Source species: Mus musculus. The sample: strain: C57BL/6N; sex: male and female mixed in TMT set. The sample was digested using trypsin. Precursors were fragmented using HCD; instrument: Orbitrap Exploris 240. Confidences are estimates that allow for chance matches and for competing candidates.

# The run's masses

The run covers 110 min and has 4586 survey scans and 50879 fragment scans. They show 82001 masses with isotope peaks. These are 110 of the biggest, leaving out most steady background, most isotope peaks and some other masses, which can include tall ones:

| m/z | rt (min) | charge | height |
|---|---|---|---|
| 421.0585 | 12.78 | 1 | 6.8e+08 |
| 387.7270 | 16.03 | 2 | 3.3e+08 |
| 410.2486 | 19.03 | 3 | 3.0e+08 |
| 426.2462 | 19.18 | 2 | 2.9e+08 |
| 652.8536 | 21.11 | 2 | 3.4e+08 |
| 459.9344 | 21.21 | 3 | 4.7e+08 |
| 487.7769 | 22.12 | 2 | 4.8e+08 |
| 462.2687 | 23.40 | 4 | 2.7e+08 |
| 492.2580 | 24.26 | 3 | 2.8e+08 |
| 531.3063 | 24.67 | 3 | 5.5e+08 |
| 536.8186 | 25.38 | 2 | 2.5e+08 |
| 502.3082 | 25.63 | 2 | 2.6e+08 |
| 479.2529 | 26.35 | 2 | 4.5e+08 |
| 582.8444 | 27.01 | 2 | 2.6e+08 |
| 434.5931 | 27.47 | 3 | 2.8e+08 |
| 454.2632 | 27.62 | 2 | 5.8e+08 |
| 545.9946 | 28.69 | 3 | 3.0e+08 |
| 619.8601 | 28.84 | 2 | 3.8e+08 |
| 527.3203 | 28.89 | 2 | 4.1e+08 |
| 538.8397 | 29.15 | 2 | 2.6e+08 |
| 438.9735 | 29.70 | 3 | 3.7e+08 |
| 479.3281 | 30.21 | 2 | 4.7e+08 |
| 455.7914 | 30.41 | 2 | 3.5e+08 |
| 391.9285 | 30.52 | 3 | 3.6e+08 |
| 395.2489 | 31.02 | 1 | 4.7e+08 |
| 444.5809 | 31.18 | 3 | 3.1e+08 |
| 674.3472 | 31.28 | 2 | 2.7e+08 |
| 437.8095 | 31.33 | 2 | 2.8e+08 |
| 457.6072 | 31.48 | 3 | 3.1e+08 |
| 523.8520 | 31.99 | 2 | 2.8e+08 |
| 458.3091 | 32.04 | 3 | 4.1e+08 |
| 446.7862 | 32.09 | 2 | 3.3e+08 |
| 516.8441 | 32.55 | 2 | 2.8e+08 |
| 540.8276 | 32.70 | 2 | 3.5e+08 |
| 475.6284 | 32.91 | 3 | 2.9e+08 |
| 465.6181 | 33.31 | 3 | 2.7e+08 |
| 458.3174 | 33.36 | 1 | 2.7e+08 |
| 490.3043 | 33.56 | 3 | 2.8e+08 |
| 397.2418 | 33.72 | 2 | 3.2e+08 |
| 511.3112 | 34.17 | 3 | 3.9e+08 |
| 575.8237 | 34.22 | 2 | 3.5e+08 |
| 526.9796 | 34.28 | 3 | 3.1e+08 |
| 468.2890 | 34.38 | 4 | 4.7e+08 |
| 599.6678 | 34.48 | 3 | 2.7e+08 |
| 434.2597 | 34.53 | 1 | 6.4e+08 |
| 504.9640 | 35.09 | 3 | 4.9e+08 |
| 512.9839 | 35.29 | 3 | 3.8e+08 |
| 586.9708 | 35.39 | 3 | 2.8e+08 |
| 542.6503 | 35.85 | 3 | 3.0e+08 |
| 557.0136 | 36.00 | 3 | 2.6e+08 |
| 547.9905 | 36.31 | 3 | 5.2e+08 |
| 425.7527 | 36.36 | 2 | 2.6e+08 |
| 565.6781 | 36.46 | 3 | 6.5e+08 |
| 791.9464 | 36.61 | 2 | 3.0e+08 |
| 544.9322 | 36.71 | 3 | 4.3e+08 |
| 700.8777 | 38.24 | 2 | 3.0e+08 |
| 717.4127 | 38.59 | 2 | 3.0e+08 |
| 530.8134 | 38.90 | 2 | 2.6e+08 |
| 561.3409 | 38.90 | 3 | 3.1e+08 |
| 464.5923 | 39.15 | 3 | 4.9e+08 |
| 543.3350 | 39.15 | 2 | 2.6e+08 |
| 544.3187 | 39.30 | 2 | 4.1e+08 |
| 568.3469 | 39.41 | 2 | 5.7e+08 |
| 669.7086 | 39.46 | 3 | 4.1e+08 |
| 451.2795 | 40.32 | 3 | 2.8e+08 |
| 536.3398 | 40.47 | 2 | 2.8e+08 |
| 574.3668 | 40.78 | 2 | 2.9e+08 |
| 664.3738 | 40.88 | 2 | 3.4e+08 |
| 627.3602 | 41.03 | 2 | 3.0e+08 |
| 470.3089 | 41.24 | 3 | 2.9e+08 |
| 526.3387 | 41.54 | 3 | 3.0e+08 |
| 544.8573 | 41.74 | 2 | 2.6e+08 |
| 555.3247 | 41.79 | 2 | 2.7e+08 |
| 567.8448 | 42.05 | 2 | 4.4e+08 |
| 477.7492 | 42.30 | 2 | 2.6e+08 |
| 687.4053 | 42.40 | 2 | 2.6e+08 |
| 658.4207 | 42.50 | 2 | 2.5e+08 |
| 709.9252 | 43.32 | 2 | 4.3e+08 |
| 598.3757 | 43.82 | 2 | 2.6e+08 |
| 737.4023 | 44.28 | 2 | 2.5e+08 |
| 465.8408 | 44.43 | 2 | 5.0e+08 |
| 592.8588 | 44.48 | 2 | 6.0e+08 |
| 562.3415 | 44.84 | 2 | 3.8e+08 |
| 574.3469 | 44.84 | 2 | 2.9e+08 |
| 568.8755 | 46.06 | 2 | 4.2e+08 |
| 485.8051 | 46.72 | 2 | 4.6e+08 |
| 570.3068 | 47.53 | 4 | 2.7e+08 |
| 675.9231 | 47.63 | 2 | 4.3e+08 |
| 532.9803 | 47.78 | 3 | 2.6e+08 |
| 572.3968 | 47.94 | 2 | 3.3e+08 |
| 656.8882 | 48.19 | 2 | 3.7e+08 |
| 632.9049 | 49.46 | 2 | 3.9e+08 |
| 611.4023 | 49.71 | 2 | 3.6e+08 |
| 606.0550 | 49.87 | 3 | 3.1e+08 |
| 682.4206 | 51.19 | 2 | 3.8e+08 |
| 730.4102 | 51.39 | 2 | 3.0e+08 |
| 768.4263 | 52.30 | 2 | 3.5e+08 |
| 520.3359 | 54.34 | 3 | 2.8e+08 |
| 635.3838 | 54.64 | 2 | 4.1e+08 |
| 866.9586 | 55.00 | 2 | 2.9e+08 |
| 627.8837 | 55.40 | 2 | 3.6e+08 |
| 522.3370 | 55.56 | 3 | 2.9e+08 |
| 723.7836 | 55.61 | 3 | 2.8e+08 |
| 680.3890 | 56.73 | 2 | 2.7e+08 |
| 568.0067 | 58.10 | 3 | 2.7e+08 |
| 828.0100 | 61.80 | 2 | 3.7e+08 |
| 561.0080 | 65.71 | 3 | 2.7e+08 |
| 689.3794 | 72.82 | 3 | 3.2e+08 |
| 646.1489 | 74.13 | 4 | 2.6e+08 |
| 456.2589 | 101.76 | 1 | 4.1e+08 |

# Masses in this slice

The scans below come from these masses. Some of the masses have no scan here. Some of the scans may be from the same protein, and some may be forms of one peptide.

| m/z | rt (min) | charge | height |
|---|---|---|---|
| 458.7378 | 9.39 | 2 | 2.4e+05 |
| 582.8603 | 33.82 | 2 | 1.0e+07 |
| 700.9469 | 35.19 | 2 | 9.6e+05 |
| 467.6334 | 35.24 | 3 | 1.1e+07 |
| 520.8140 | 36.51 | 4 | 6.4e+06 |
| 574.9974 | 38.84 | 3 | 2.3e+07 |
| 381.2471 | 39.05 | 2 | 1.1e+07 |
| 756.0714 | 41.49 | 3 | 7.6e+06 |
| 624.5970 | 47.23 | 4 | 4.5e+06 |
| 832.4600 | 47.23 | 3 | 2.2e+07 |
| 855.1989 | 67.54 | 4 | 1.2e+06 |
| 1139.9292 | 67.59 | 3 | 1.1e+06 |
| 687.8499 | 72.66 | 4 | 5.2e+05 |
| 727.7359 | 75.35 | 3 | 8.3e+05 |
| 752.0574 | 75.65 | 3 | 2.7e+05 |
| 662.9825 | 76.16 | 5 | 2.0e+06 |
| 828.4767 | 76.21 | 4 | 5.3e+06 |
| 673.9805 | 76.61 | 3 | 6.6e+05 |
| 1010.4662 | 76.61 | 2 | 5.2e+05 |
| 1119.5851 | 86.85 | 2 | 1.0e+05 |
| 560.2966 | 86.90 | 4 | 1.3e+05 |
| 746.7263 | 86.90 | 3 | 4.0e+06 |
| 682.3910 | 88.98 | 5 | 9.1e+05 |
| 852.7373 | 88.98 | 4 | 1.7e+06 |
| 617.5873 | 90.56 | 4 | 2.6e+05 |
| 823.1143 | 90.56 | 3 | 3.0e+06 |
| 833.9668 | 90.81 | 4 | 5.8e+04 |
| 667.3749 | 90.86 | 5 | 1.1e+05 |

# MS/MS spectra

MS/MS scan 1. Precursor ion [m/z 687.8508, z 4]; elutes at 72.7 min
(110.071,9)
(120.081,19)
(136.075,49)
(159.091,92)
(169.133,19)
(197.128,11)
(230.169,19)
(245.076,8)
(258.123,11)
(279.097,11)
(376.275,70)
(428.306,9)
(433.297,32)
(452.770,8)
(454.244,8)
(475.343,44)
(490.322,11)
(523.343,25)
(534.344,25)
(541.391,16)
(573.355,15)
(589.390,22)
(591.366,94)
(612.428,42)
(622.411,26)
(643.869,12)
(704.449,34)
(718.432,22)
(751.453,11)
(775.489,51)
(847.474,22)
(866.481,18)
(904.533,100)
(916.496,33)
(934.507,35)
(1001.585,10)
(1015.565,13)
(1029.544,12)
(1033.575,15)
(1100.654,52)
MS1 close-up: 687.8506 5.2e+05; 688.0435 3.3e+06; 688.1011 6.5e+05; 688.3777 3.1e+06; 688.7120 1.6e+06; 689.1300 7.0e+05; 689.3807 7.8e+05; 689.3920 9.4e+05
Suggested sequence: WC[Carbamidomethyl]ERPEWVHLDTTPFASLFK[TMT6plex] [weak]
Protein: Glucose-6-phosphatase catalytic subunit 1 (G6pc1, P35576), if the peptide is right
Interpreted peaks: 376.275 is y1, 523.343 is y2, 110.071 is H immonium, 120.081 is F immonium, 159.091 is W immonium, 230.169 is whole tag

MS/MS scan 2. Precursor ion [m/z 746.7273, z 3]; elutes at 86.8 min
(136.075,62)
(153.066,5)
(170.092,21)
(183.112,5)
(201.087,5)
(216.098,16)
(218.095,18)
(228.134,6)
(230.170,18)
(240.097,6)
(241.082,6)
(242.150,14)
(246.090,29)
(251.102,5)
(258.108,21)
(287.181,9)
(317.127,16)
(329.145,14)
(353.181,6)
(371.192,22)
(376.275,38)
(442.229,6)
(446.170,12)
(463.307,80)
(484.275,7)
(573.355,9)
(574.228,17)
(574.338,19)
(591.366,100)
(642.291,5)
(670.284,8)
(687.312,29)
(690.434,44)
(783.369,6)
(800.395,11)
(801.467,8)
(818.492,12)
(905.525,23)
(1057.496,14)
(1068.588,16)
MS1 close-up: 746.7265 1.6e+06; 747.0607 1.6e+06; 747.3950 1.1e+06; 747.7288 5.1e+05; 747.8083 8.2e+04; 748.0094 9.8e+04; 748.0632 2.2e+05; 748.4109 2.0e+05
Suggested sequence: NMAEQIIQEIYSQVQSK[TMT6plex] [very strong]
Protein: Transketolase (Tkt, P40142)
Interpreted peaks: 376.275 is y1, 463.307 is y2, 591.366 is y3, 690.434 is y4, 818.492 is y5, 905.525 is y6, 1068.588 is y7, 246.090 is b2, 317.127 is b3, 446.170 is b4, 574.228 is b5, 687.312 is b6, 800.395 is b7, 1057.496 is b9, 573.355 is y3-H2O, 574.338 is y3-NH3, 287.181 is y3-H2O++, 801.467 is y5-NH3, 670.284 is b6-NH3, 783.369 is b7-NH3, 218.095 is a2, 201.087 is internal AE, 216.098 is internal SQ, 228.134 is internal QV, 240.097 is internal EQ-H2O, 242.150 is internal QI, 251.102 is internal YS, 258.108 is internal EQ, 329.145 is internal AEQ, 353.181 is internal EQI-H2O, 371.192 is internal EQI, 442.229 is internal AEQI, 484.275 is internal EQII, 136.075 is Y immonium, 230.170 is whole tag

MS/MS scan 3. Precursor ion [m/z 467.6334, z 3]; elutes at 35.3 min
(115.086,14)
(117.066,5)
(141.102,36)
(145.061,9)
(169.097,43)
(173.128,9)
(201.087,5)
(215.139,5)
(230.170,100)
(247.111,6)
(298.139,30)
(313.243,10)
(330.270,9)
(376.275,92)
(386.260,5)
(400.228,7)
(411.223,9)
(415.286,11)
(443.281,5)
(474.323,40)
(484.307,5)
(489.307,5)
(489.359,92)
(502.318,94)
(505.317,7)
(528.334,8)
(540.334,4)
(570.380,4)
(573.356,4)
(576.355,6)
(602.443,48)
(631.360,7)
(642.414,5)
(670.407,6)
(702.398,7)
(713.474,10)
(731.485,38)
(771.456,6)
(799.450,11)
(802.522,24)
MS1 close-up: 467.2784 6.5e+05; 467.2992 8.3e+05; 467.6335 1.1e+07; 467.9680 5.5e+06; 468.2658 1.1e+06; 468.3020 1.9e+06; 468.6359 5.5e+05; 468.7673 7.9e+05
Suggested sequence: SGK[TMT6plex]PAELLK[TMT6plex] [very strong]
Protein: Transketolase (Tkt, P40142)
Interpreted peaks: 376.275 is y1, 489.359 is y2, 602.443 is y3, 731.485 is y4, 802.522 is y5, 145.061 is b2, 502.318 is b3, 670.407 is b5, 799.450 is b6, 400.228 is b6++, 713.474 is y4-H2O, 484.307 is b3-H2O, 117.066 is a2, 474.323 is a3, 642.414 is a5, 771.456 is a6, 141.102 is internal PA-CO, 169.097 is internal PA, 201.087 is internal AE, 298.139 is internal PAE, 411.223 is internal PAEL, 415.286 is internal GK[TMT6plex], 230.170 is whole tag

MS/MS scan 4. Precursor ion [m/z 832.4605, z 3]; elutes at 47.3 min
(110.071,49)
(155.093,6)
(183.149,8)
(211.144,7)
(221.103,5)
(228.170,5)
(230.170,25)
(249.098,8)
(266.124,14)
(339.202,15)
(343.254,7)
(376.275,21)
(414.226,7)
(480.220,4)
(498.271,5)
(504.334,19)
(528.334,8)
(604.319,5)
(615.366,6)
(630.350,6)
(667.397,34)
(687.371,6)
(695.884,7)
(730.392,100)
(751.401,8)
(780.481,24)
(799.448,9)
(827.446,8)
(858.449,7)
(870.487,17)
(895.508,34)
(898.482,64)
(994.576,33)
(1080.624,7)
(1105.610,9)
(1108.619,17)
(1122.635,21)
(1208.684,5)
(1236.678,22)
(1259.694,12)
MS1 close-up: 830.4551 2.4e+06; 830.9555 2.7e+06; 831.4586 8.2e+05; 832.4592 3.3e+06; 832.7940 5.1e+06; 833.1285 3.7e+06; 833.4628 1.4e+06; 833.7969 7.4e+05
Suggested sequence: [TMT6plex]-LGQSDPAPLQHQVDIYQK[TMT6plex] [very strong]
Protein: Transketolase (Tkt, P40142)
Interpreted peaks: 376.275 is y1, 504.334 is y2, 667.397 is y3, 780.481 is y4, 895.508 is y5, 994.576 is y6, 1122.635 is y7, 1259.694 is y8, 630.350 is y8++, 799.448 is y11++, 343.254 is b1, 528.334 is b3, 615.366 is b4, 730.392 is b5, 827.446 is b6, 898.482 is b7, 1108.619 is b9, 1236.678 is b10, 687.371 is b11++, 751.401 is b12++, 858.449 is b14++, 1105.610 is y7-NH3, 870.487 is a7, 1080.624 is a9, 1208.684 is a10, 183.149 is internal PL-CO, 211.144 is internal PL, 266.124 is internal QH, 339.202 is internal PLQ, 480.220 is internal HQVD, 604.319 is internal PLQHQ, 110.071 is H immonium, 230.170 is whole tag

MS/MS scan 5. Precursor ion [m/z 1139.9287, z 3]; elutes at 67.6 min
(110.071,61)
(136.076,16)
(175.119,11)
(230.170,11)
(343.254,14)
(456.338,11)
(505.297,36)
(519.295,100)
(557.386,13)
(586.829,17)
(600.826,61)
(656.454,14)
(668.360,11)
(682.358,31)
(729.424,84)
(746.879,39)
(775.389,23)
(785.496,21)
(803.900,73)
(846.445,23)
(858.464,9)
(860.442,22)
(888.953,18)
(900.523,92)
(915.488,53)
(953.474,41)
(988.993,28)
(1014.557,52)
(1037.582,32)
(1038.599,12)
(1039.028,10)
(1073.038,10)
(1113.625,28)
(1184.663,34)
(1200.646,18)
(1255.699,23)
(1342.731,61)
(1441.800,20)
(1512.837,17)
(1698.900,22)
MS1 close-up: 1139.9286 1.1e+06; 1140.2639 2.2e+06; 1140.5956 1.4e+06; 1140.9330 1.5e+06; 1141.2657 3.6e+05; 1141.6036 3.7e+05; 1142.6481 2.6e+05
Suggested sequence: [TMT6plex]-ILTVEDHYYEGGIGEAVSAAVVGEPGVTVTR [very strong]
Protein: Transketolase (Tkt, P40142)
Interpreted peaks: 175.119 is y1, 729.424 is y7, 858.464 is y8, 915.488 is y9, 1014.557 is y10, 1113.625 is y11, 1184.663 is y12, 1255.699 is y13, 1342.731 is y14, 1441.800 is y15, 1512.837 is y16, 1698.900 is y18, 343.254 is b1, 456.338 is b2, 557.386 is b3, 656.454 is b4, 785.496 is b5, 900.523 is b6, 1037.582 is b7, 519.295 is b7++, 1200.646 is b8, 600.826 is b8++, 682.358 is b9++, 746.879 is b10++, 775.389 is b11++, 803.900 is b12++, 860.442 is b13++, 888.953 is b14++, 953.474 is b15++, 988.993 is b16++, 1073.038 is b18-H2O++, 110.071 is H immonium, 136.076 is Y immonium, 230.170 is whole tag

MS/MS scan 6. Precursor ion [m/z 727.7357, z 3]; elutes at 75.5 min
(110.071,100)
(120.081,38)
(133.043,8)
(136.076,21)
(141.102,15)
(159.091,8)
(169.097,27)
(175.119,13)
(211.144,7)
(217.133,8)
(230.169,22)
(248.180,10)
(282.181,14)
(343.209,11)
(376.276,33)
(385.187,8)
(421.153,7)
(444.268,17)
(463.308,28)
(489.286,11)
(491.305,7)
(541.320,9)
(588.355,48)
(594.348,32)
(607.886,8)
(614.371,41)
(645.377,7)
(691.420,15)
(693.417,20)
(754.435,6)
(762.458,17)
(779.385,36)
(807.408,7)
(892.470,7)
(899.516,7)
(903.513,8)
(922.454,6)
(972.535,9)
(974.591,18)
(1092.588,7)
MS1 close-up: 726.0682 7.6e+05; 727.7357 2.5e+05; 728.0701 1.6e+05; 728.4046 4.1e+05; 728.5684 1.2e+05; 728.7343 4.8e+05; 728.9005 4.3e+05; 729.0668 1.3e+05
Suggested sequence: [TMT6plex]-SATVPFASVSLIPYC[Carbamidomethyl]LAR [strong]
Protein: Glucose-6-phosphatase catalytic subunit 1 (G6pc1, P35576)
Interpreted peaks: 175.119 is y1, 779.385 is y6, 892.470 is y7, 1092.588 is y9, 489.286 is b3, 588.355 is b4, 903.513 is b7, 972.535 is b8-H2O, 421.153 is internal PYC[Carbamidomethyl], 120.081 is F immonium, 133.043 is C(cam) immonium, 136.076 is Y immonium, 230.169 is whole tag

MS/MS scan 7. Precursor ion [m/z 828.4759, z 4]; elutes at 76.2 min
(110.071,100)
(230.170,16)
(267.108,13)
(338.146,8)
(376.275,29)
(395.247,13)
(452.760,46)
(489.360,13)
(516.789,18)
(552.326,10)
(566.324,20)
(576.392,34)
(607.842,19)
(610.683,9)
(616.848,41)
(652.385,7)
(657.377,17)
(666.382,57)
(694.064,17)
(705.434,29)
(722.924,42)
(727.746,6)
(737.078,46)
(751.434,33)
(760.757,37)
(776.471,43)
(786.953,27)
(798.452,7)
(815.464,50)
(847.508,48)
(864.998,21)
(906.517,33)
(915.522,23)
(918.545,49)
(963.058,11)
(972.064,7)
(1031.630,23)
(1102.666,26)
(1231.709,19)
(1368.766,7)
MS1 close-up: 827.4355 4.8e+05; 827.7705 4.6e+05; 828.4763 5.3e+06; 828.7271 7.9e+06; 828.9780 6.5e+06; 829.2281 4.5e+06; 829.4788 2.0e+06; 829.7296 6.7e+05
Suggested sequence: [TMT6plex]-SK[TMT6plex]DDQVTVIGAGVTLHEALAAAESLK[TMT6plex] [very strong]
Protein: Transketolase (Tkt, P40142)
Interpreted peaks: 376.275 is y1, 489.360 is y2, 576.392 is y3, 705.434 is y4, 776.471 is y5, 847.508 is y6, 918.545 is y7, 1031.630 is y8, 1102.666 is y9, 1231.709 is y10, 1368.766 is y11, 395.247 is b3++, 452.760 is b4++, 516.789 is b5++, 566.324 is b6++, 616.848 is b7++, 666.382 is b8++, 722.924 is b9++, 751.434 is b10++, 786.953 is b11++, 815.464 is b12++, 864.998 is b13++, 915.522 is b14++, 972.064 is b15++, 694.064 is b16+++, 737.078 is b17+++, 760.757 is b18+++, 798.452 is b19+++, 607.842 is b7-H2O++, 657.377 is b8-H2O++, 906.517 is b14-H2O++, 963.058 is b15-H2O++, 267.108 is internal HE, 338.146 is internal HEA, 110.071 is H immonium, 230.170 is whole tag

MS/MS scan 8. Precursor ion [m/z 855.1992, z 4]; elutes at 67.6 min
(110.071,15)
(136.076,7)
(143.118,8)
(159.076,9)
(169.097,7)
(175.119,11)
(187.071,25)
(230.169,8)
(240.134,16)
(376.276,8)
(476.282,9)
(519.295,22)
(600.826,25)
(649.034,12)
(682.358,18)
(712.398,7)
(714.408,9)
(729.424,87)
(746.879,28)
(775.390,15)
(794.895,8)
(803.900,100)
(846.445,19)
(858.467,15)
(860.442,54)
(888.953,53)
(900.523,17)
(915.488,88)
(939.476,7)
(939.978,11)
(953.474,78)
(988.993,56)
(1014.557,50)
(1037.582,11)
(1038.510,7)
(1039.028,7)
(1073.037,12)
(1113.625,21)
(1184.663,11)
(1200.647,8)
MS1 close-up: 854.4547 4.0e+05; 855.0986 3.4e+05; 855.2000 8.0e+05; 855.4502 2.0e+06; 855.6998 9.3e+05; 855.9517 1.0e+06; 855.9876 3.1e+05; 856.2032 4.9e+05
The same neutral mass as scan 5, at another charge and at about the same time. The peaks in common include that scan's b16++, y1, y7, y8, y9, y10, y11 and y12.
Suggested sequence: [TMT6plex]-ILTVEDHYYEGGIGEAVSAAVVGEPGVTVTR [very strong]
Protein: Transketolase (Tkt, P40142)
Interpreted peaks: 175.119 is y1, 476.282 is y4, 729.424 is y7, 858.467 is y8, 915.488 is y9, 1014.557 is y10, 1113.625 is y11, 1184.663 is y12, 900.523 is b6, 1037.582 is b7, 519.295 is b7++, 1200.647 is b8, 600.826 is b8++, 682.358 is b9++, 746.879 is b10++, 775.390 is b11++, 803.900 is b12++, 860.442 is b13++, 888.953 is b14++, 953.474 is b15++, 988.993 is b16++, 712.398 is y7-NH3, 794.895 is b12-H2O++, 1073.037 is b18-H2O++, 159.076 is internal SA, 187.071 is internal EG, 110.071 is H immonium, 136.076 is Y immonium, 230.169 is whole tag

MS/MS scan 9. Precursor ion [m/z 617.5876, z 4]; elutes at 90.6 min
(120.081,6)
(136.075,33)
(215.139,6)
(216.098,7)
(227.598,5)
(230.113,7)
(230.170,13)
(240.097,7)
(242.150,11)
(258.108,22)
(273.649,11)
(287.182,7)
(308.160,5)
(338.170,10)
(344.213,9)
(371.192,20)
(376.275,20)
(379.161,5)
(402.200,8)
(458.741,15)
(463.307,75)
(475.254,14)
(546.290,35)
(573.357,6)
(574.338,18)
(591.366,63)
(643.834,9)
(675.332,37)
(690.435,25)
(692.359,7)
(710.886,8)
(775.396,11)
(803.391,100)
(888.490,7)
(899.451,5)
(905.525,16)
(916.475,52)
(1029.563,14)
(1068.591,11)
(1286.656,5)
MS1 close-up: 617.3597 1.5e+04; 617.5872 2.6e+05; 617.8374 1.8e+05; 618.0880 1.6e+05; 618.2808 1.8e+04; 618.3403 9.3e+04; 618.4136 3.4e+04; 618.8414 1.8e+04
Relative to scan 2, the neutral mass is about 229.16 Da heavier. The peaks in common include that scan's y1, y2, y3, y4, y6 and y7. Shifted by that mass: that scan's b2 to 475.254, b3 to 546.290, b4 to 675.332, b5 to 803.391, b6 to 916.475.
Suggested sequence: [TMT6plex]-NMAEQIIQEIYSQVQSK[TMT6plex] [very strong]
Protein: Transketolase (Tkt, P40142)
Interpreted peaks: 376.275 is y1, 463.307 is y2, 591.366 is y3, 690.435 is y4, 905.525 is y6, 1068.591 is y7, 344.213 is b1, 475.254 is b2, 546.290 is b3, 675.332 is b4, 803.391 is b5, 916.475 is b6, 1029.563 is b7, 1286.656 is b9, 573.357 is y3-H2O, 574.338 is y3-NH3, 287.182 is y3-H2O++, 888.490 is y6-NH3, 710.886 is y10-H2O++, 899.451 is b6-NH3, 775.396 is a5, 216.098 is internal SQ, 230.113 is internal EQ-CO, 240.097 is internal EQ-H2O, 242.150 is internal QI, 258.108 is internal EQ, 371.192 is internal EQI, 379.161 is internal YSQ, 136.075 is Y immonium, 230.170 is whole tag

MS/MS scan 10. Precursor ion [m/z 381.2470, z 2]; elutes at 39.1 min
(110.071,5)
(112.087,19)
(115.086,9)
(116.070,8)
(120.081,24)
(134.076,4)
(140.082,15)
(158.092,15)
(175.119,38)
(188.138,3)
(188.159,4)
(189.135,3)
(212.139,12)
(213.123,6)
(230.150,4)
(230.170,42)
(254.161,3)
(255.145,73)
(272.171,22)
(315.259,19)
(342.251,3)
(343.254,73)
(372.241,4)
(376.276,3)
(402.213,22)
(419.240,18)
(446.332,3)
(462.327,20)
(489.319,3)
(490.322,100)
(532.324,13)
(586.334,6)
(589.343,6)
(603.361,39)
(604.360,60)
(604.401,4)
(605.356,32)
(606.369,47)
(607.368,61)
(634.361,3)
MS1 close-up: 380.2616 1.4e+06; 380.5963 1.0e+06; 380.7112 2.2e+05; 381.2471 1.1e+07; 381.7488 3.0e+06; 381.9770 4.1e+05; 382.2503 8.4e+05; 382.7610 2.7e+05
Suggested sequence: no confident match

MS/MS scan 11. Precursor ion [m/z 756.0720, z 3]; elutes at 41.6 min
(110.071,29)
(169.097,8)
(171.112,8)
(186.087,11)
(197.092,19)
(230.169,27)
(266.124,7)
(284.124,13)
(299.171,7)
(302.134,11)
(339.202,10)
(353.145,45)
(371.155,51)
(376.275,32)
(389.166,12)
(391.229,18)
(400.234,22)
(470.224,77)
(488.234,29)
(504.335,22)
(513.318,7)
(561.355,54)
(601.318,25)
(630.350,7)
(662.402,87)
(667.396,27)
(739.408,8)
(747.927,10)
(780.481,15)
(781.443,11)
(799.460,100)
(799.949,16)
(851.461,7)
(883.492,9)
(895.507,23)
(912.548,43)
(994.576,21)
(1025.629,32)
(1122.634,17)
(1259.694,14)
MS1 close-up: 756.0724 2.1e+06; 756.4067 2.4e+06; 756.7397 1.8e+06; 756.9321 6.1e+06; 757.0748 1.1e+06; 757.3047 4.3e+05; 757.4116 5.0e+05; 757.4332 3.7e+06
Against scan 4, the neutral mass is about 229.17 Da lighter. Recurring here: that scan's y2, y3, y4, y5, y6, y7, y8 and y8++. Shifted by that mass: scan 4's b3 to 299.171.
Suggested sequence: LGQSDPAPLQHQVDIYQK[TMT6plex] [very strong]
Protein: Transketolase (Tkt, P40142)
Interpreted peaks: 376.275 is y1, 504.335 is y2, 667.396 is y3, 780.481 is y4, 895.507 is y5, 994.576 is y6, 1122.634 is y7, 1259.694 is y8, 630.350 is y8++, 883.492 is y13++, 171.112 is b2, 299.171 is b3, 284.124 is internal DPA, 339.202 is internal PLQ, 371.155 is internal SDPA, 110.071 is H immonium, 230.169 is whole tag

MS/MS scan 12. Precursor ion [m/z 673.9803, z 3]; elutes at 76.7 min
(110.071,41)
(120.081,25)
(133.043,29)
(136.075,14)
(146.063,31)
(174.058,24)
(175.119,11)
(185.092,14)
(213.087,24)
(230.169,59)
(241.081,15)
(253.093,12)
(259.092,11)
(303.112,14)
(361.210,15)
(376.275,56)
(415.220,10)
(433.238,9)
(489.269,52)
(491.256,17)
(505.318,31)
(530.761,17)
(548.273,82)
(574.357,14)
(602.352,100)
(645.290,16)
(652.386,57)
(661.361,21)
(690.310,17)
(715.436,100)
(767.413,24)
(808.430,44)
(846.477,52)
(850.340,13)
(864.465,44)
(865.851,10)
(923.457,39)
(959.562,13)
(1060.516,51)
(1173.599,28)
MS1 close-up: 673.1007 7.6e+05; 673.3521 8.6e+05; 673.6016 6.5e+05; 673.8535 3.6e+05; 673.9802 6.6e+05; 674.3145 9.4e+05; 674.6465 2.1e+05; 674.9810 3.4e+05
Suggested sequence: [Acetyl]-MEEGMNILHDFGIQSTR [very strong]
Protein: Glucose-6-phosphatase catalytic subunit 1 (G6pc1, P35576)
Interpreted peaks: 175.119 is y1, 491.256 is y4, 661.361 is y6, 808.430 is y7, 923.457 is y8, 1060.516 is y9, 530.761 is y9++, 1173.599 is y10, 174.058 is b1, 146.063 is a1, 303.112 is internal GMN, 110.071 is H immonium, 120.081 is F immonium

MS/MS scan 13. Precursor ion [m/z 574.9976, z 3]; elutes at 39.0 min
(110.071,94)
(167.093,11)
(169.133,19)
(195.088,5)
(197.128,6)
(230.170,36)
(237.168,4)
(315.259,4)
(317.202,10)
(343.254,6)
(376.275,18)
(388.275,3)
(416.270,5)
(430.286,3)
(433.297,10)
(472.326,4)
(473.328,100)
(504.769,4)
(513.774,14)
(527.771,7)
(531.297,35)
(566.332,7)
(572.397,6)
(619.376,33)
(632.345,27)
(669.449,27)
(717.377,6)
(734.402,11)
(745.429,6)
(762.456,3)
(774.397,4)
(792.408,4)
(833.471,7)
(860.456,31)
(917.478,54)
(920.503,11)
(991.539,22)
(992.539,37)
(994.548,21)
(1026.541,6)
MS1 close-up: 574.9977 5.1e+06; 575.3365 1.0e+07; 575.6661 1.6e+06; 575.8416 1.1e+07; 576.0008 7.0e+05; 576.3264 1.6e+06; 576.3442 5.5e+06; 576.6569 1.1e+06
Suggested sequence: [TMT6plex]-ISSDLDGHPVPK[TMT6plex] [very strong]
Protein: Transketolase (Tkt, P40142)
Interpreted peaks: 376.275 is y1, 473.328 is y2, 237.168 is y2++, 572.397 is y3, 669.449 is y4, 343.254 is b1, 430.286 is b2, 632.345 is b4, 745.429 is b5, 860.456 is b6, 917.478 is b7, 527.771 is b8++, 315.259 is a1, 167.093 is internal GH-CO, 169.133 is internal PV-CO, 195.088 is internal GH, 197.128 is internal PV, 110.071 is H immonium, 230.170 is whole tag

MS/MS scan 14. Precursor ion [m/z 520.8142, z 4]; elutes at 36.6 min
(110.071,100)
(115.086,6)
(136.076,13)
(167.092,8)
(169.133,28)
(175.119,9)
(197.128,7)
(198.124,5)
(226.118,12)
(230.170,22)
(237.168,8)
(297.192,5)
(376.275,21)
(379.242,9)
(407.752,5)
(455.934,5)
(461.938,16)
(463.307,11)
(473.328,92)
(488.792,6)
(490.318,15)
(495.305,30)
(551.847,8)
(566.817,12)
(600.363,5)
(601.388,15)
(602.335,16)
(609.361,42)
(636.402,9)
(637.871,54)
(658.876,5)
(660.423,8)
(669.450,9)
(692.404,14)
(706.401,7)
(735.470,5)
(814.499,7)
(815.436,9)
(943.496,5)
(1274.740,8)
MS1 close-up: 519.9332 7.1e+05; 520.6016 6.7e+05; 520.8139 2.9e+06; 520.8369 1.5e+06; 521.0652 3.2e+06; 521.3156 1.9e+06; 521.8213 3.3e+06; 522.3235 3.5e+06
Against scan 13, this peptide measures about 357.26 Da heavier. The peaks in common include that scan's y1, y2, y2++ and y4. Moved by the same mass, divided by the ion's charge: that scan's b7 to 1274.740 (b8 here), b8++ to 706.401 (b9++ here).
Suggested sequence: [TMT6plex]-K[TMT6plex]ISSDLDGHPVPK[TMT6plex] [very strong]
Protein: Transketolase (Tkt, P40142)
Interpreted peaks: 376.275 is y1, 473.328 is y2, 237.168 is y2++, 669.450 is y4, 495.305 is b5++, 551.847 is b6++, 609.361 is b7++, 1274.740 is b8, 637.871 is b8++, 706.401 is b9++, 169.133 is internal PV-CO, 197.128 is internal PV, 110.071 is H immonium, 230.170 is whole tag

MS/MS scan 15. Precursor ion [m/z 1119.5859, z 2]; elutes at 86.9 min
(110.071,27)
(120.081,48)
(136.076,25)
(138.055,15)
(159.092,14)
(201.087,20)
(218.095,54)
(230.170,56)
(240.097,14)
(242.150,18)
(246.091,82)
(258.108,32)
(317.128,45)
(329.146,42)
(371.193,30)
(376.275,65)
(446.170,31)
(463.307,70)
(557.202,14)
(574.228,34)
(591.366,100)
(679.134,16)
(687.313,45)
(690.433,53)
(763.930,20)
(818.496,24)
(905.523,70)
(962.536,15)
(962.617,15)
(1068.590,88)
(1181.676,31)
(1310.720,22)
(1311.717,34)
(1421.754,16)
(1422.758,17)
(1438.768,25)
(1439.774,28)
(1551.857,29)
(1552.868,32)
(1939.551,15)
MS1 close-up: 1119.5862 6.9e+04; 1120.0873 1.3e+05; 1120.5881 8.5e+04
Same neutral mass as scan 2, in a different charge state and at about the same time. The peaks in common include scan 2's b6, y1, y2, y3, y4, y5, y6 and y7.
Suggested sequence: NMAEQIIQEIYSQVQSK[TMT6plex] [very strong]
Protein: Transketolase (Tkt, P40142)
Interpreted peaks: 376.275 is y1, 463.307 is y2, 591.366 is y3, 690.433 is y4, 818.496 is y5, 905.523 is y6, 1068.590 is y7, 1181.676 is y8, 1310.720 is y9, 1438.768 is y10, 1551.857 is y11, 246.091 is b2, 317.128 is b3, 446.170 is b4, 574.228 is b5, 687.313 is b6, 1421.754 is y10-NH3, 557.202 is b5-NH3, 218.095 is a2, 201.087 is internal AE, 240.097 is internal EQ-H2O, 242.150 is internal QI, 258.108 is internal EQ, 329.146 is internal AEQ, 371.193 is internal EQI, 136.076 is Y immonium, 230.170 is whole tag, 1311.717 is y9 isotope, 1422.758 is y10-NH3 isotope, 1439.774 is y10 isotope, 1552.868 is y11 isotope

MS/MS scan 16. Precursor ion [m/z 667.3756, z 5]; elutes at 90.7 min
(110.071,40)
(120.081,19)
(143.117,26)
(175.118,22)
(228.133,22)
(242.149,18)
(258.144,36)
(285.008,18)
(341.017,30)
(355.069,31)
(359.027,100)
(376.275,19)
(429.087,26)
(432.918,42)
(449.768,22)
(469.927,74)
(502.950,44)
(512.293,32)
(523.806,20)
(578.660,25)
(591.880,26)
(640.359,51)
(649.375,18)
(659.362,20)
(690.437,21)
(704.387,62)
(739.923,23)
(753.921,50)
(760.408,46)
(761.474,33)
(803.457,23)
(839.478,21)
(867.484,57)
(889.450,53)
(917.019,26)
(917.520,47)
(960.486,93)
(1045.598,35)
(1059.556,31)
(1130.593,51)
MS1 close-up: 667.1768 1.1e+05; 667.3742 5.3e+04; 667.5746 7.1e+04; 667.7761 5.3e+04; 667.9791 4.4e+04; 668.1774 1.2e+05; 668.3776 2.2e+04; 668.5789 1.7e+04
Suggested sequence: [TMT6plex]-IYLAAHFPHQVVAGVLSGIAVAETFSHIR [very strong]
Protein: Glucose-6-phosphatase catalytic subunit 1 (G6pc1, P35576)
Interpreted peaks: 175.118 is y1, 512.293 is y4, 659.362 is y5, 760.408 is y6, 889.450 is y7, 960.486 is y8, 1059.556 is y9, 1130.593 is y10, 690.437 is b4, 761.474 is b5, 449.768 is b6++, 1045.598 is b7, 640.359 is b9++, 704.387 is b10++, 469.927 is b10+++, 753.921 is b11++, 502.950 is b11+++, 803.457 is b12++, 867.484 is b14++, 578.660 is b14+++, 917.019 is b15++, 649.375 is b16+++, 228.133 is internal QV, 242.149 is internal GIA, 258.144 is internal LSG, 110.071 is H immonium, 120.081 is F immonium, 917.520 is b15++ isotope

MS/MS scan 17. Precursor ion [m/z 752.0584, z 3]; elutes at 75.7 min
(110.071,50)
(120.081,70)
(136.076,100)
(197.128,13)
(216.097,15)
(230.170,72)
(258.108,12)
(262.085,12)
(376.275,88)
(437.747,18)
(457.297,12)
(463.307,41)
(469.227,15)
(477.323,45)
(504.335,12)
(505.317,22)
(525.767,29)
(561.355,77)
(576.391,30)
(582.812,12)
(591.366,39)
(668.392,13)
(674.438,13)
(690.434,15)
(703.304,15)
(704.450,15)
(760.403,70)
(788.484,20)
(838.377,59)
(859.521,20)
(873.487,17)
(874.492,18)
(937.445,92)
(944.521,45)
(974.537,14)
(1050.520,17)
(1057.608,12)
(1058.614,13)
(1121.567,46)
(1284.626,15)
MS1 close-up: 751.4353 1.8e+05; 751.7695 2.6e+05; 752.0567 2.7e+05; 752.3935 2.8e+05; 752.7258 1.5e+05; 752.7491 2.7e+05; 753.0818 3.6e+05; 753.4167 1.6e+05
Against scan 2, this peptide measures about 15.99 Da heavier. Recurring here: that scan's y1, y2, y3 and y4. Moved by the same mass: that scan's b2 to 262.085, b6 to 703.304.
Suggested sequence: NM[Oxidation]AEQIIQEIYSQVQSK[TMT6plex] [strong]
Protein: Transketolase (Tkt, P40142)
Interpreted peaks: 376.275 is y1, 463.307 is y2, 591.366 is y3, 690.434 is y4, 262.085 is b2, 703.304 is b6, 136.076 is Y immonium, 230.170 is whole tag

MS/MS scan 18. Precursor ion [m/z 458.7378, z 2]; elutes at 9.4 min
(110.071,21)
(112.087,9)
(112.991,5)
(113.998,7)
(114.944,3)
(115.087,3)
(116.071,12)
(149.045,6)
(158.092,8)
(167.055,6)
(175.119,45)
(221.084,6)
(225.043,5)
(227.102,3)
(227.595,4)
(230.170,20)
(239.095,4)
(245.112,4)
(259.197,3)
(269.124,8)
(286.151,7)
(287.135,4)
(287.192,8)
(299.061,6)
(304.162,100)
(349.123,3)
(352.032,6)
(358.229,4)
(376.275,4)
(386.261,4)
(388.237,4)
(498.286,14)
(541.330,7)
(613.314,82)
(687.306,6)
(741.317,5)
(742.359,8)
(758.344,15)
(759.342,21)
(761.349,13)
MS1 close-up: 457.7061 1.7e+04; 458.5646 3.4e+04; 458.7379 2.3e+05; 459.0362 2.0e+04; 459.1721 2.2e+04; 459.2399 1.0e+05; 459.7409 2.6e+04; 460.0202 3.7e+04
Suggested sequence: [TMT6plex]-GPGGDER [weak]
Interpreted peaks: 175.119 is y1, 304.162 is y2, 287.192 is b1, 498.286 is b4, 613.314 is b5, 742.359 is b6, 158.092 is y1-NH3, 286.151 is y2-H2O, 287.135 is y2-NH3, 259.197 is a1, 112.087 is R-NH3 immonium, 230.170 is whole tag

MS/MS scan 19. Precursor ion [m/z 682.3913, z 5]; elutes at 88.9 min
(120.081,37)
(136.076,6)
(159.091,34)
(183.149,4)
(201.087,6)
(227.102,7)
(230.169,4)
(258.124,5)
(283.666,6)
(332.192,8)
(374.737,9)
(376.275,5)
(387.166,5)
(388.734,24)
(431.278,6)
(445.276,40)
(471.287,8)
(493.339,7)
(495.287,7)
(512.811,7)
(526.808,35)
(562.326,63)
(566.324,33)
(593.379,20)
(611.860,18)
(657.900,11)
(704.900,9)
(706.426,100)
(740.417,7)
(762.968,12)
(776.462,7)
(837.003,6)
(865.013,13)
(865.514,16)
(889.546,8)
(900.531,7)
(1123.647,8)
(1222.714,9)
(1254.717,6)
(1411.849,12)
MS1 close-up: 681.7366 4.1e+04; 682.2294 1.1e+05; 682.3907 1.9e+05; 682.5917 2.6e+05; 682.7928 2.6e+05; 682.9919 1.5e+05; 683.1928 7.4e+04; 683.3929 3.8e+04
Suggested sequence: [TMT6plex]-GHAAPILYAVWAEAGFLPEAELLNLRK[TMT6plex] [very strong]
Protein: Transketolase (Tkt, P40142)
Interpreted peaks: 376.275 is y1, 493.339 is y6++, 593.379 is y8++, 657.900 is y9++, 1411.849 is y10, 706.426 is y10++, 471.287 is y10+++, 762.968 is y11++, 865.013 is y13++, 900.531 is y14++, 495.287 is b3, 566.324 is b4, 283.666 is b4++, 332.192 is b5++, 776.462 is b6, 388.734 is b6++, 889.546 is b7, 445.276 is b7++, 526.808 is b8++, 1123.647 is b9, 562.326 is b9++, 1222.714 is b10, 611.860 is b10++, 704.900 is b11++, 740.417 is b12++, 201.087 is internal AE, 227.102 is internal PE, 258.124 is internal WA, 387.166 is internal WAE, 120.081 is F immonium, 136.076 is Y immonium, 159.091 is W immonium, 230.169 is whole tag, 865.514 is y13++ isotope

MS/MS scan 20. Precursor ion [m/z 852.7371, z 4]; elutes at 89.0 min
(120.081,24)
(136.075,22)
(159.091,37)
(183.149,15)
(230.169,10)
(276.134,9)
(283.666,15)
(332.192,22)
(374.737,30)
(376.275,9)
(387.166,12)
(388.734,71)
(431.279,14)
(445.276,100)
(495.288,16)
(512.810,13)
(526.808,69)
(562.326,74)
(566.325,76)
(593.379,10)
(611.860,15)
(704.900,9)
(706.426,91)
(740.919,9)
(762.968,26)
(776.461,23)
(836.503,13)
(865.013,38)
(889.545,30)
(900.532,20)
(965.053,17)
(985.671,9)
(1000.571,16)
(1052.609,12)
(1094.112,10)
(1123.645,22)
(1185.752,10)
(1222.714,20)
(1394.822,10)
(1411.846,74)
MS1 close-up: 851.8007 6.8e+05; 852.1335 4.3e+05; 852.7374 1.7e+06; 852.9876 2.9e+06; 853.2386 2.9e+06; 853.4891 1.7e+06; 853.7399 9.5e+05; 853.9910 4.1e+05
The same neutral mass as scan 19, at another charge and at about the same time. Recurring here: scan 19's b11++, y1, y8++, y10, y10++, y11++, y13++ and y14++.
Suggested sequence: [TMT6plex]-GHAAPILYAVWAEAGFLPEAELLNLRK[TMT6plex] [very strong]
Protein: Transketolase (Tkt, P40142)
Interpreted peaks: 376.275 is y1, 985.671 is y6, 1185.752 is y8, 593.379 is y8++, 1411.846 is y10, 706.426 is y10++, 762.968 is y11++, 836.503 is y12++, 865.013 is y13++, 900.532 is y14++, 965.053 is y15++, 1000.571 is y16++, 495.288 is b3, 566.325 is b4, 283.666 is b4++, 332.192 is b5++, 776.461 is b6, 388.734 is b6++, 889.545 is b7, 445.276 is b7++, 1052.609 is b8, 526.808 is b8++, 1123.645 is b9, 562.326 is b9++, 1222.714 is b10, 611.860 is b10++, 704.900 is b11++, 1394.822 is y10-NH3, 276.134 is internal AGF, 387.166 is internal WAE, 120.081 is F immonium, 136.075 is Y immonium, 159.091 is W immonium, 230.169 is whole tag

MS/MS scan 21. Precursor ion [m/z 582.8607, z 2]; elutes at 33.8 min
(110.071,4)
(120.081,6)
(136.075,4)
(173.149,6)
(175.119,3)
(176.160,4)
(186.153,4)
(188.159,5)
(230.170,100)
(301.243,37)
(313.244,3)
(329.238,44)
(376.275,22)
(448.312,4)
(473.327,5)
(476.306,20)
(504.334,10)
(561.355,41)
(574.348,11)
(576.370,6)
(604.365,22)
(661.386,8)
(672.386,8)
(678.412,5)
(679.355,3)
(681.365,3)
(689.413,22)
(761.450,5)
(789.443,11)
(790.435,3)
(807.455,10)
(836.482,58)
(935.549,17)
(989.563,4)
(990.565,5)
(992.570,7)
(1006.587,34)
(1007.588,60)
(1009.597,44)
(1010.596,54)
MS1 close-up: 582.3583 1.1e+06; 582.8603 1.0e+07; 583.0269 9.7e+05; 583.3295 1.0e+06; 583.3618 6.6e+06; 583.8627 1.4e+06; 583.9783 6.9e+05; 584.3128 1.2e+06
Suggested sequence: [TMT6plex]-TRSSAGK[TMT6plex] [weak]
Protein: Olfactory receptor (Or4a67, A2ATJ4), if the peptide is right
Interpreted peaks: 376.275 is y1, 504.334 is y3, 574.348 is b3, 661.386 is b4, 789.443 is b6, 761.450 is a6, 230.170 is whole tag

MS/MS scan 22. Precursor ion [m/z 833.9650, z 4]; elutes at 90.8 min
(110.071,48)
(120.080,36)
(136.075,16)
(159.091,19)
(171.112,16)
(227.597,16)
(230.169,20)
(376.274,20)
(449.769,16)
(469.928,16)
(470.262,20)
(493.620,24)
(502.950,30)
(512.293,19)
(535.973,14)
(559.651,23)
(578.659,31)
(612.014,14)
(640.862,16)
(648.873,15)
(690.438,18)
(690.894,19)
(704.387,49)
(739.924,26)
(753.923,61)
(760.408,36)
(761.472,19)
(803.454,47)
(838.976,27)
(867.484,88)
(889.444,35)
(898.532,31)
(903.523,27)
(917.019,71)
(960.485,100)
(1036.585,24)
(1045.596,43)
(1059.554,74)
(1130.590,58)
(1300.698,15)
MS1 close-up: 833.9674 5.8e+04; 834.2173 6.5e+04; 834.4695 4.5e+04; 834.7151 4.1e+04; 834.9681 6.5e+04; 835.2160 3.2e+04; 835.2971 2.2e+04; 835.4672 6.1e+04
Same neutral mass as scan 16, in a different charge state and at about the same time. Recurring here: scan 16's b14+++, b15++, y4, y6, y7, y8, y9 and y10.
Suggested sequence: [TMT6plex]-IYLAAHFPHQVVAGVLSGIAVAETFSHIR [very strong]
Protein: Glucose-6-phosphatase catalytic subunit 1 (G6pc1, P35576)
Interpreted peaks: 512.293 is y4, 760.408 is y6, 889.444 is y7, 960.485 is y8, 1059.554 is y9, 1130.590 is y10, 1300.698 is y12, 690.438 is b4, 761.472 is b5, 898.532 is b6, 449.769 is b6++, 1045.596 is b7, 704.387 is b10++, 469.928 is b10+++, 753.923 is b11++, 502.950 is b11+++, 803.454 is b12++, 535.973 is b12+++, 838.976 is b13++, 559.651 is b13+++, 867.484 is b14++, 578.659 is b14+++, 917.019 is b15++, 1036.585 is b18-H2O++, 171.112 is internal VA, 110.071 is H immonium, 120.080 is F immonium, 136.075 is Y immonium, 230.169 is whole tag, 470.262 is b10+++ isotope

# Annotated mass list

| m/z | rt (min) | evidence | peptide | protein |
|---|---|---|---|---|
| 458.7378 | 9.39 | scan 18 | [TMT6plex]-GPGGDER (uncertain) | - |
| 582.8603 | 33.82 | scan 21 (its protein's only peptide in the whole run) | [TMT6plex]-TRSSAGK[TMT6plex] (uncertain) | Or4a67, if the peptide is right (rests on one peptide) |
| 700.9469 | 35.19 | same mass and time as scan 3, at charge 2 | SGK[TMT6plex]PAELLK[TMT6plex] | Tkt |
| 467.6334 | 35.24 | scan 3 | SGK[TMT6plex]PAELLK[TMT6plex] | Tkt |
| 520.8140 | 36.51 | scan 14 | [TMT6plex]-K[TMT6plex]ISSDLDGHPVPK[TMT6plex] | Tkt |
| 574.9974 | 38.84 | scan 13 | [TMT6plex]-ISSDLDGHPVPK[TMT6plex] | Tkt |
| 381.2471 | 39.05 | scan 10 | unassigned | - |
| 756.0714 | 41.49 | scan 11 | LGQSDPAPLQHQVDIYQK[TMT6plex] | Tkt |
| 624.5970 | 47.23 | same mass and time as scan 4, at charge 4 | [TMT6plex]-LGQSDPAPLQHQVDIYQK[TMT6plex] | Tkt |
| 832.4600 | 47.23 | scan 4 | [TMT6plex]-LGQSDPAPLQHQVDIYQK[TMT6plex] | Tkt |
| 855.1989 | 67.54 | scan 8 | [TMT6plex]-ILTVEDHYYEGGIGEAVSAAVVGEPGVTVTR | Tkt |
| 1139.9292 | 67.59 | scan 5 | [TMT6plex]-ILTVEDHYYEGGIGEAVSAAVVGEPGVTVTR | Tkt |
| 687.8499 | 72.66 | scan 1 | WC[Carbamidomethyl]ERPEWVHLDTTPFASLFK[TMT6plex] (uncertain) | G6pc1, if the peptide is right |
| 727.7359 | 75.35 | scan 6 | [TMT6plex]-SATVPFASVSLIPYC[Carbamidomethyl]LAR | G6pc1 |
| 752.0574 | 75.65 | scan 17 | NM[Oxidation]AEQIIQEIYSQVQSK[TMT6plex] | Tkt |
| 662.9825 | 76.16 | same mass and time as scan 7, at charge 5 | [TMT6plex]-SK[TMT6plex]DDQVTVIGAGVTLHEALAAAESLK[TMT6plex] | Tkt |
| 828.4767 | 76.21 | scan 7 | [TMT6plex]-SK[TMT6plex]DDQVTVIGAGVTLHEALAAAESLK[TMT6plex] | Tkt |
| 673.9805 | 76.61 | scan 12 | [Acetyl]-MEEGMNILHDFGIQSTR | G6pc1 |
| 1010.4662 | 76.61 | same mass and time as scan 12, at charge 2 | [Acetyl]-MEEGMNILHDFGIQSTR | G6pc1 |
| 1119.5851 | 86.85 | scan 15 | NMAEQIIQEIYSQVQSK[TMT6plex] | Tkt |
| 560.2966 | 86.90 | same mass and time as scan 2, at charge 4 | NMAEQIIQEIYSQVQSK[TMT6plex] | Tkt |
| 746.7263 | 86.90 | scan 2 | NMAEQIIQEIYSQVQSK[TMT6plex] | Tkt |
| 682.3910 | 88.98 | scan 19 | [TMT6plex]-GHAAPILYAVWAEAGFLPEAELLNLRK[TMT6plex] | Tkt |
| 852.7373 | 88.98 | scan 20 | [TMT6plex]-GHAAPILYAVWAEAGFLPEAELLNLRK[TMT6plex] | Tkt |
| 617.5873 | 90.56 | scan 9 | [TMT6plex]-NMAEQIIQEIYSQVQSK[TMT6plex] | Tkt |
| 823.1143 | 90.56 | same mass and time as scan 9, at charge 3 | [TMT6plex]-NMAEQIIQEIYSQVQSK[TMT6plex] | Tkt |
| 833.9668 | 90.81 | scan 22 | [TMT6plex]-IYLAAHFPHQVVAGVLSGIAVAETFSHIR | G6pc1 |
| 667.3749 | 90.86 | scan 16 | [TMT6plex]-IYLAAHFPHQVVAGVLSGIAVAETFSHIR | G6pc1 |

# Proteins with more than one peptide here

- Scans 2, 3, 4, 5, 7, 8, 9, 11, 13, 14, 15, 17, 19 and 20: 8 peptides of Transketolase (Tkt, P40142). These scans cover residues 76-114, 187-204, 265-281, 498-523, 556-586 and 595-603 of its 623 residues.
- Scans 6, 12, 16 and 22: 3 peptides of Glucose-6-phosphatase catalytic subunit 1 (G6pc1, P35576). These scans cover residues 1-17, 171-199 and 330-347 of its 357 residues. Scan 1 may belong here too.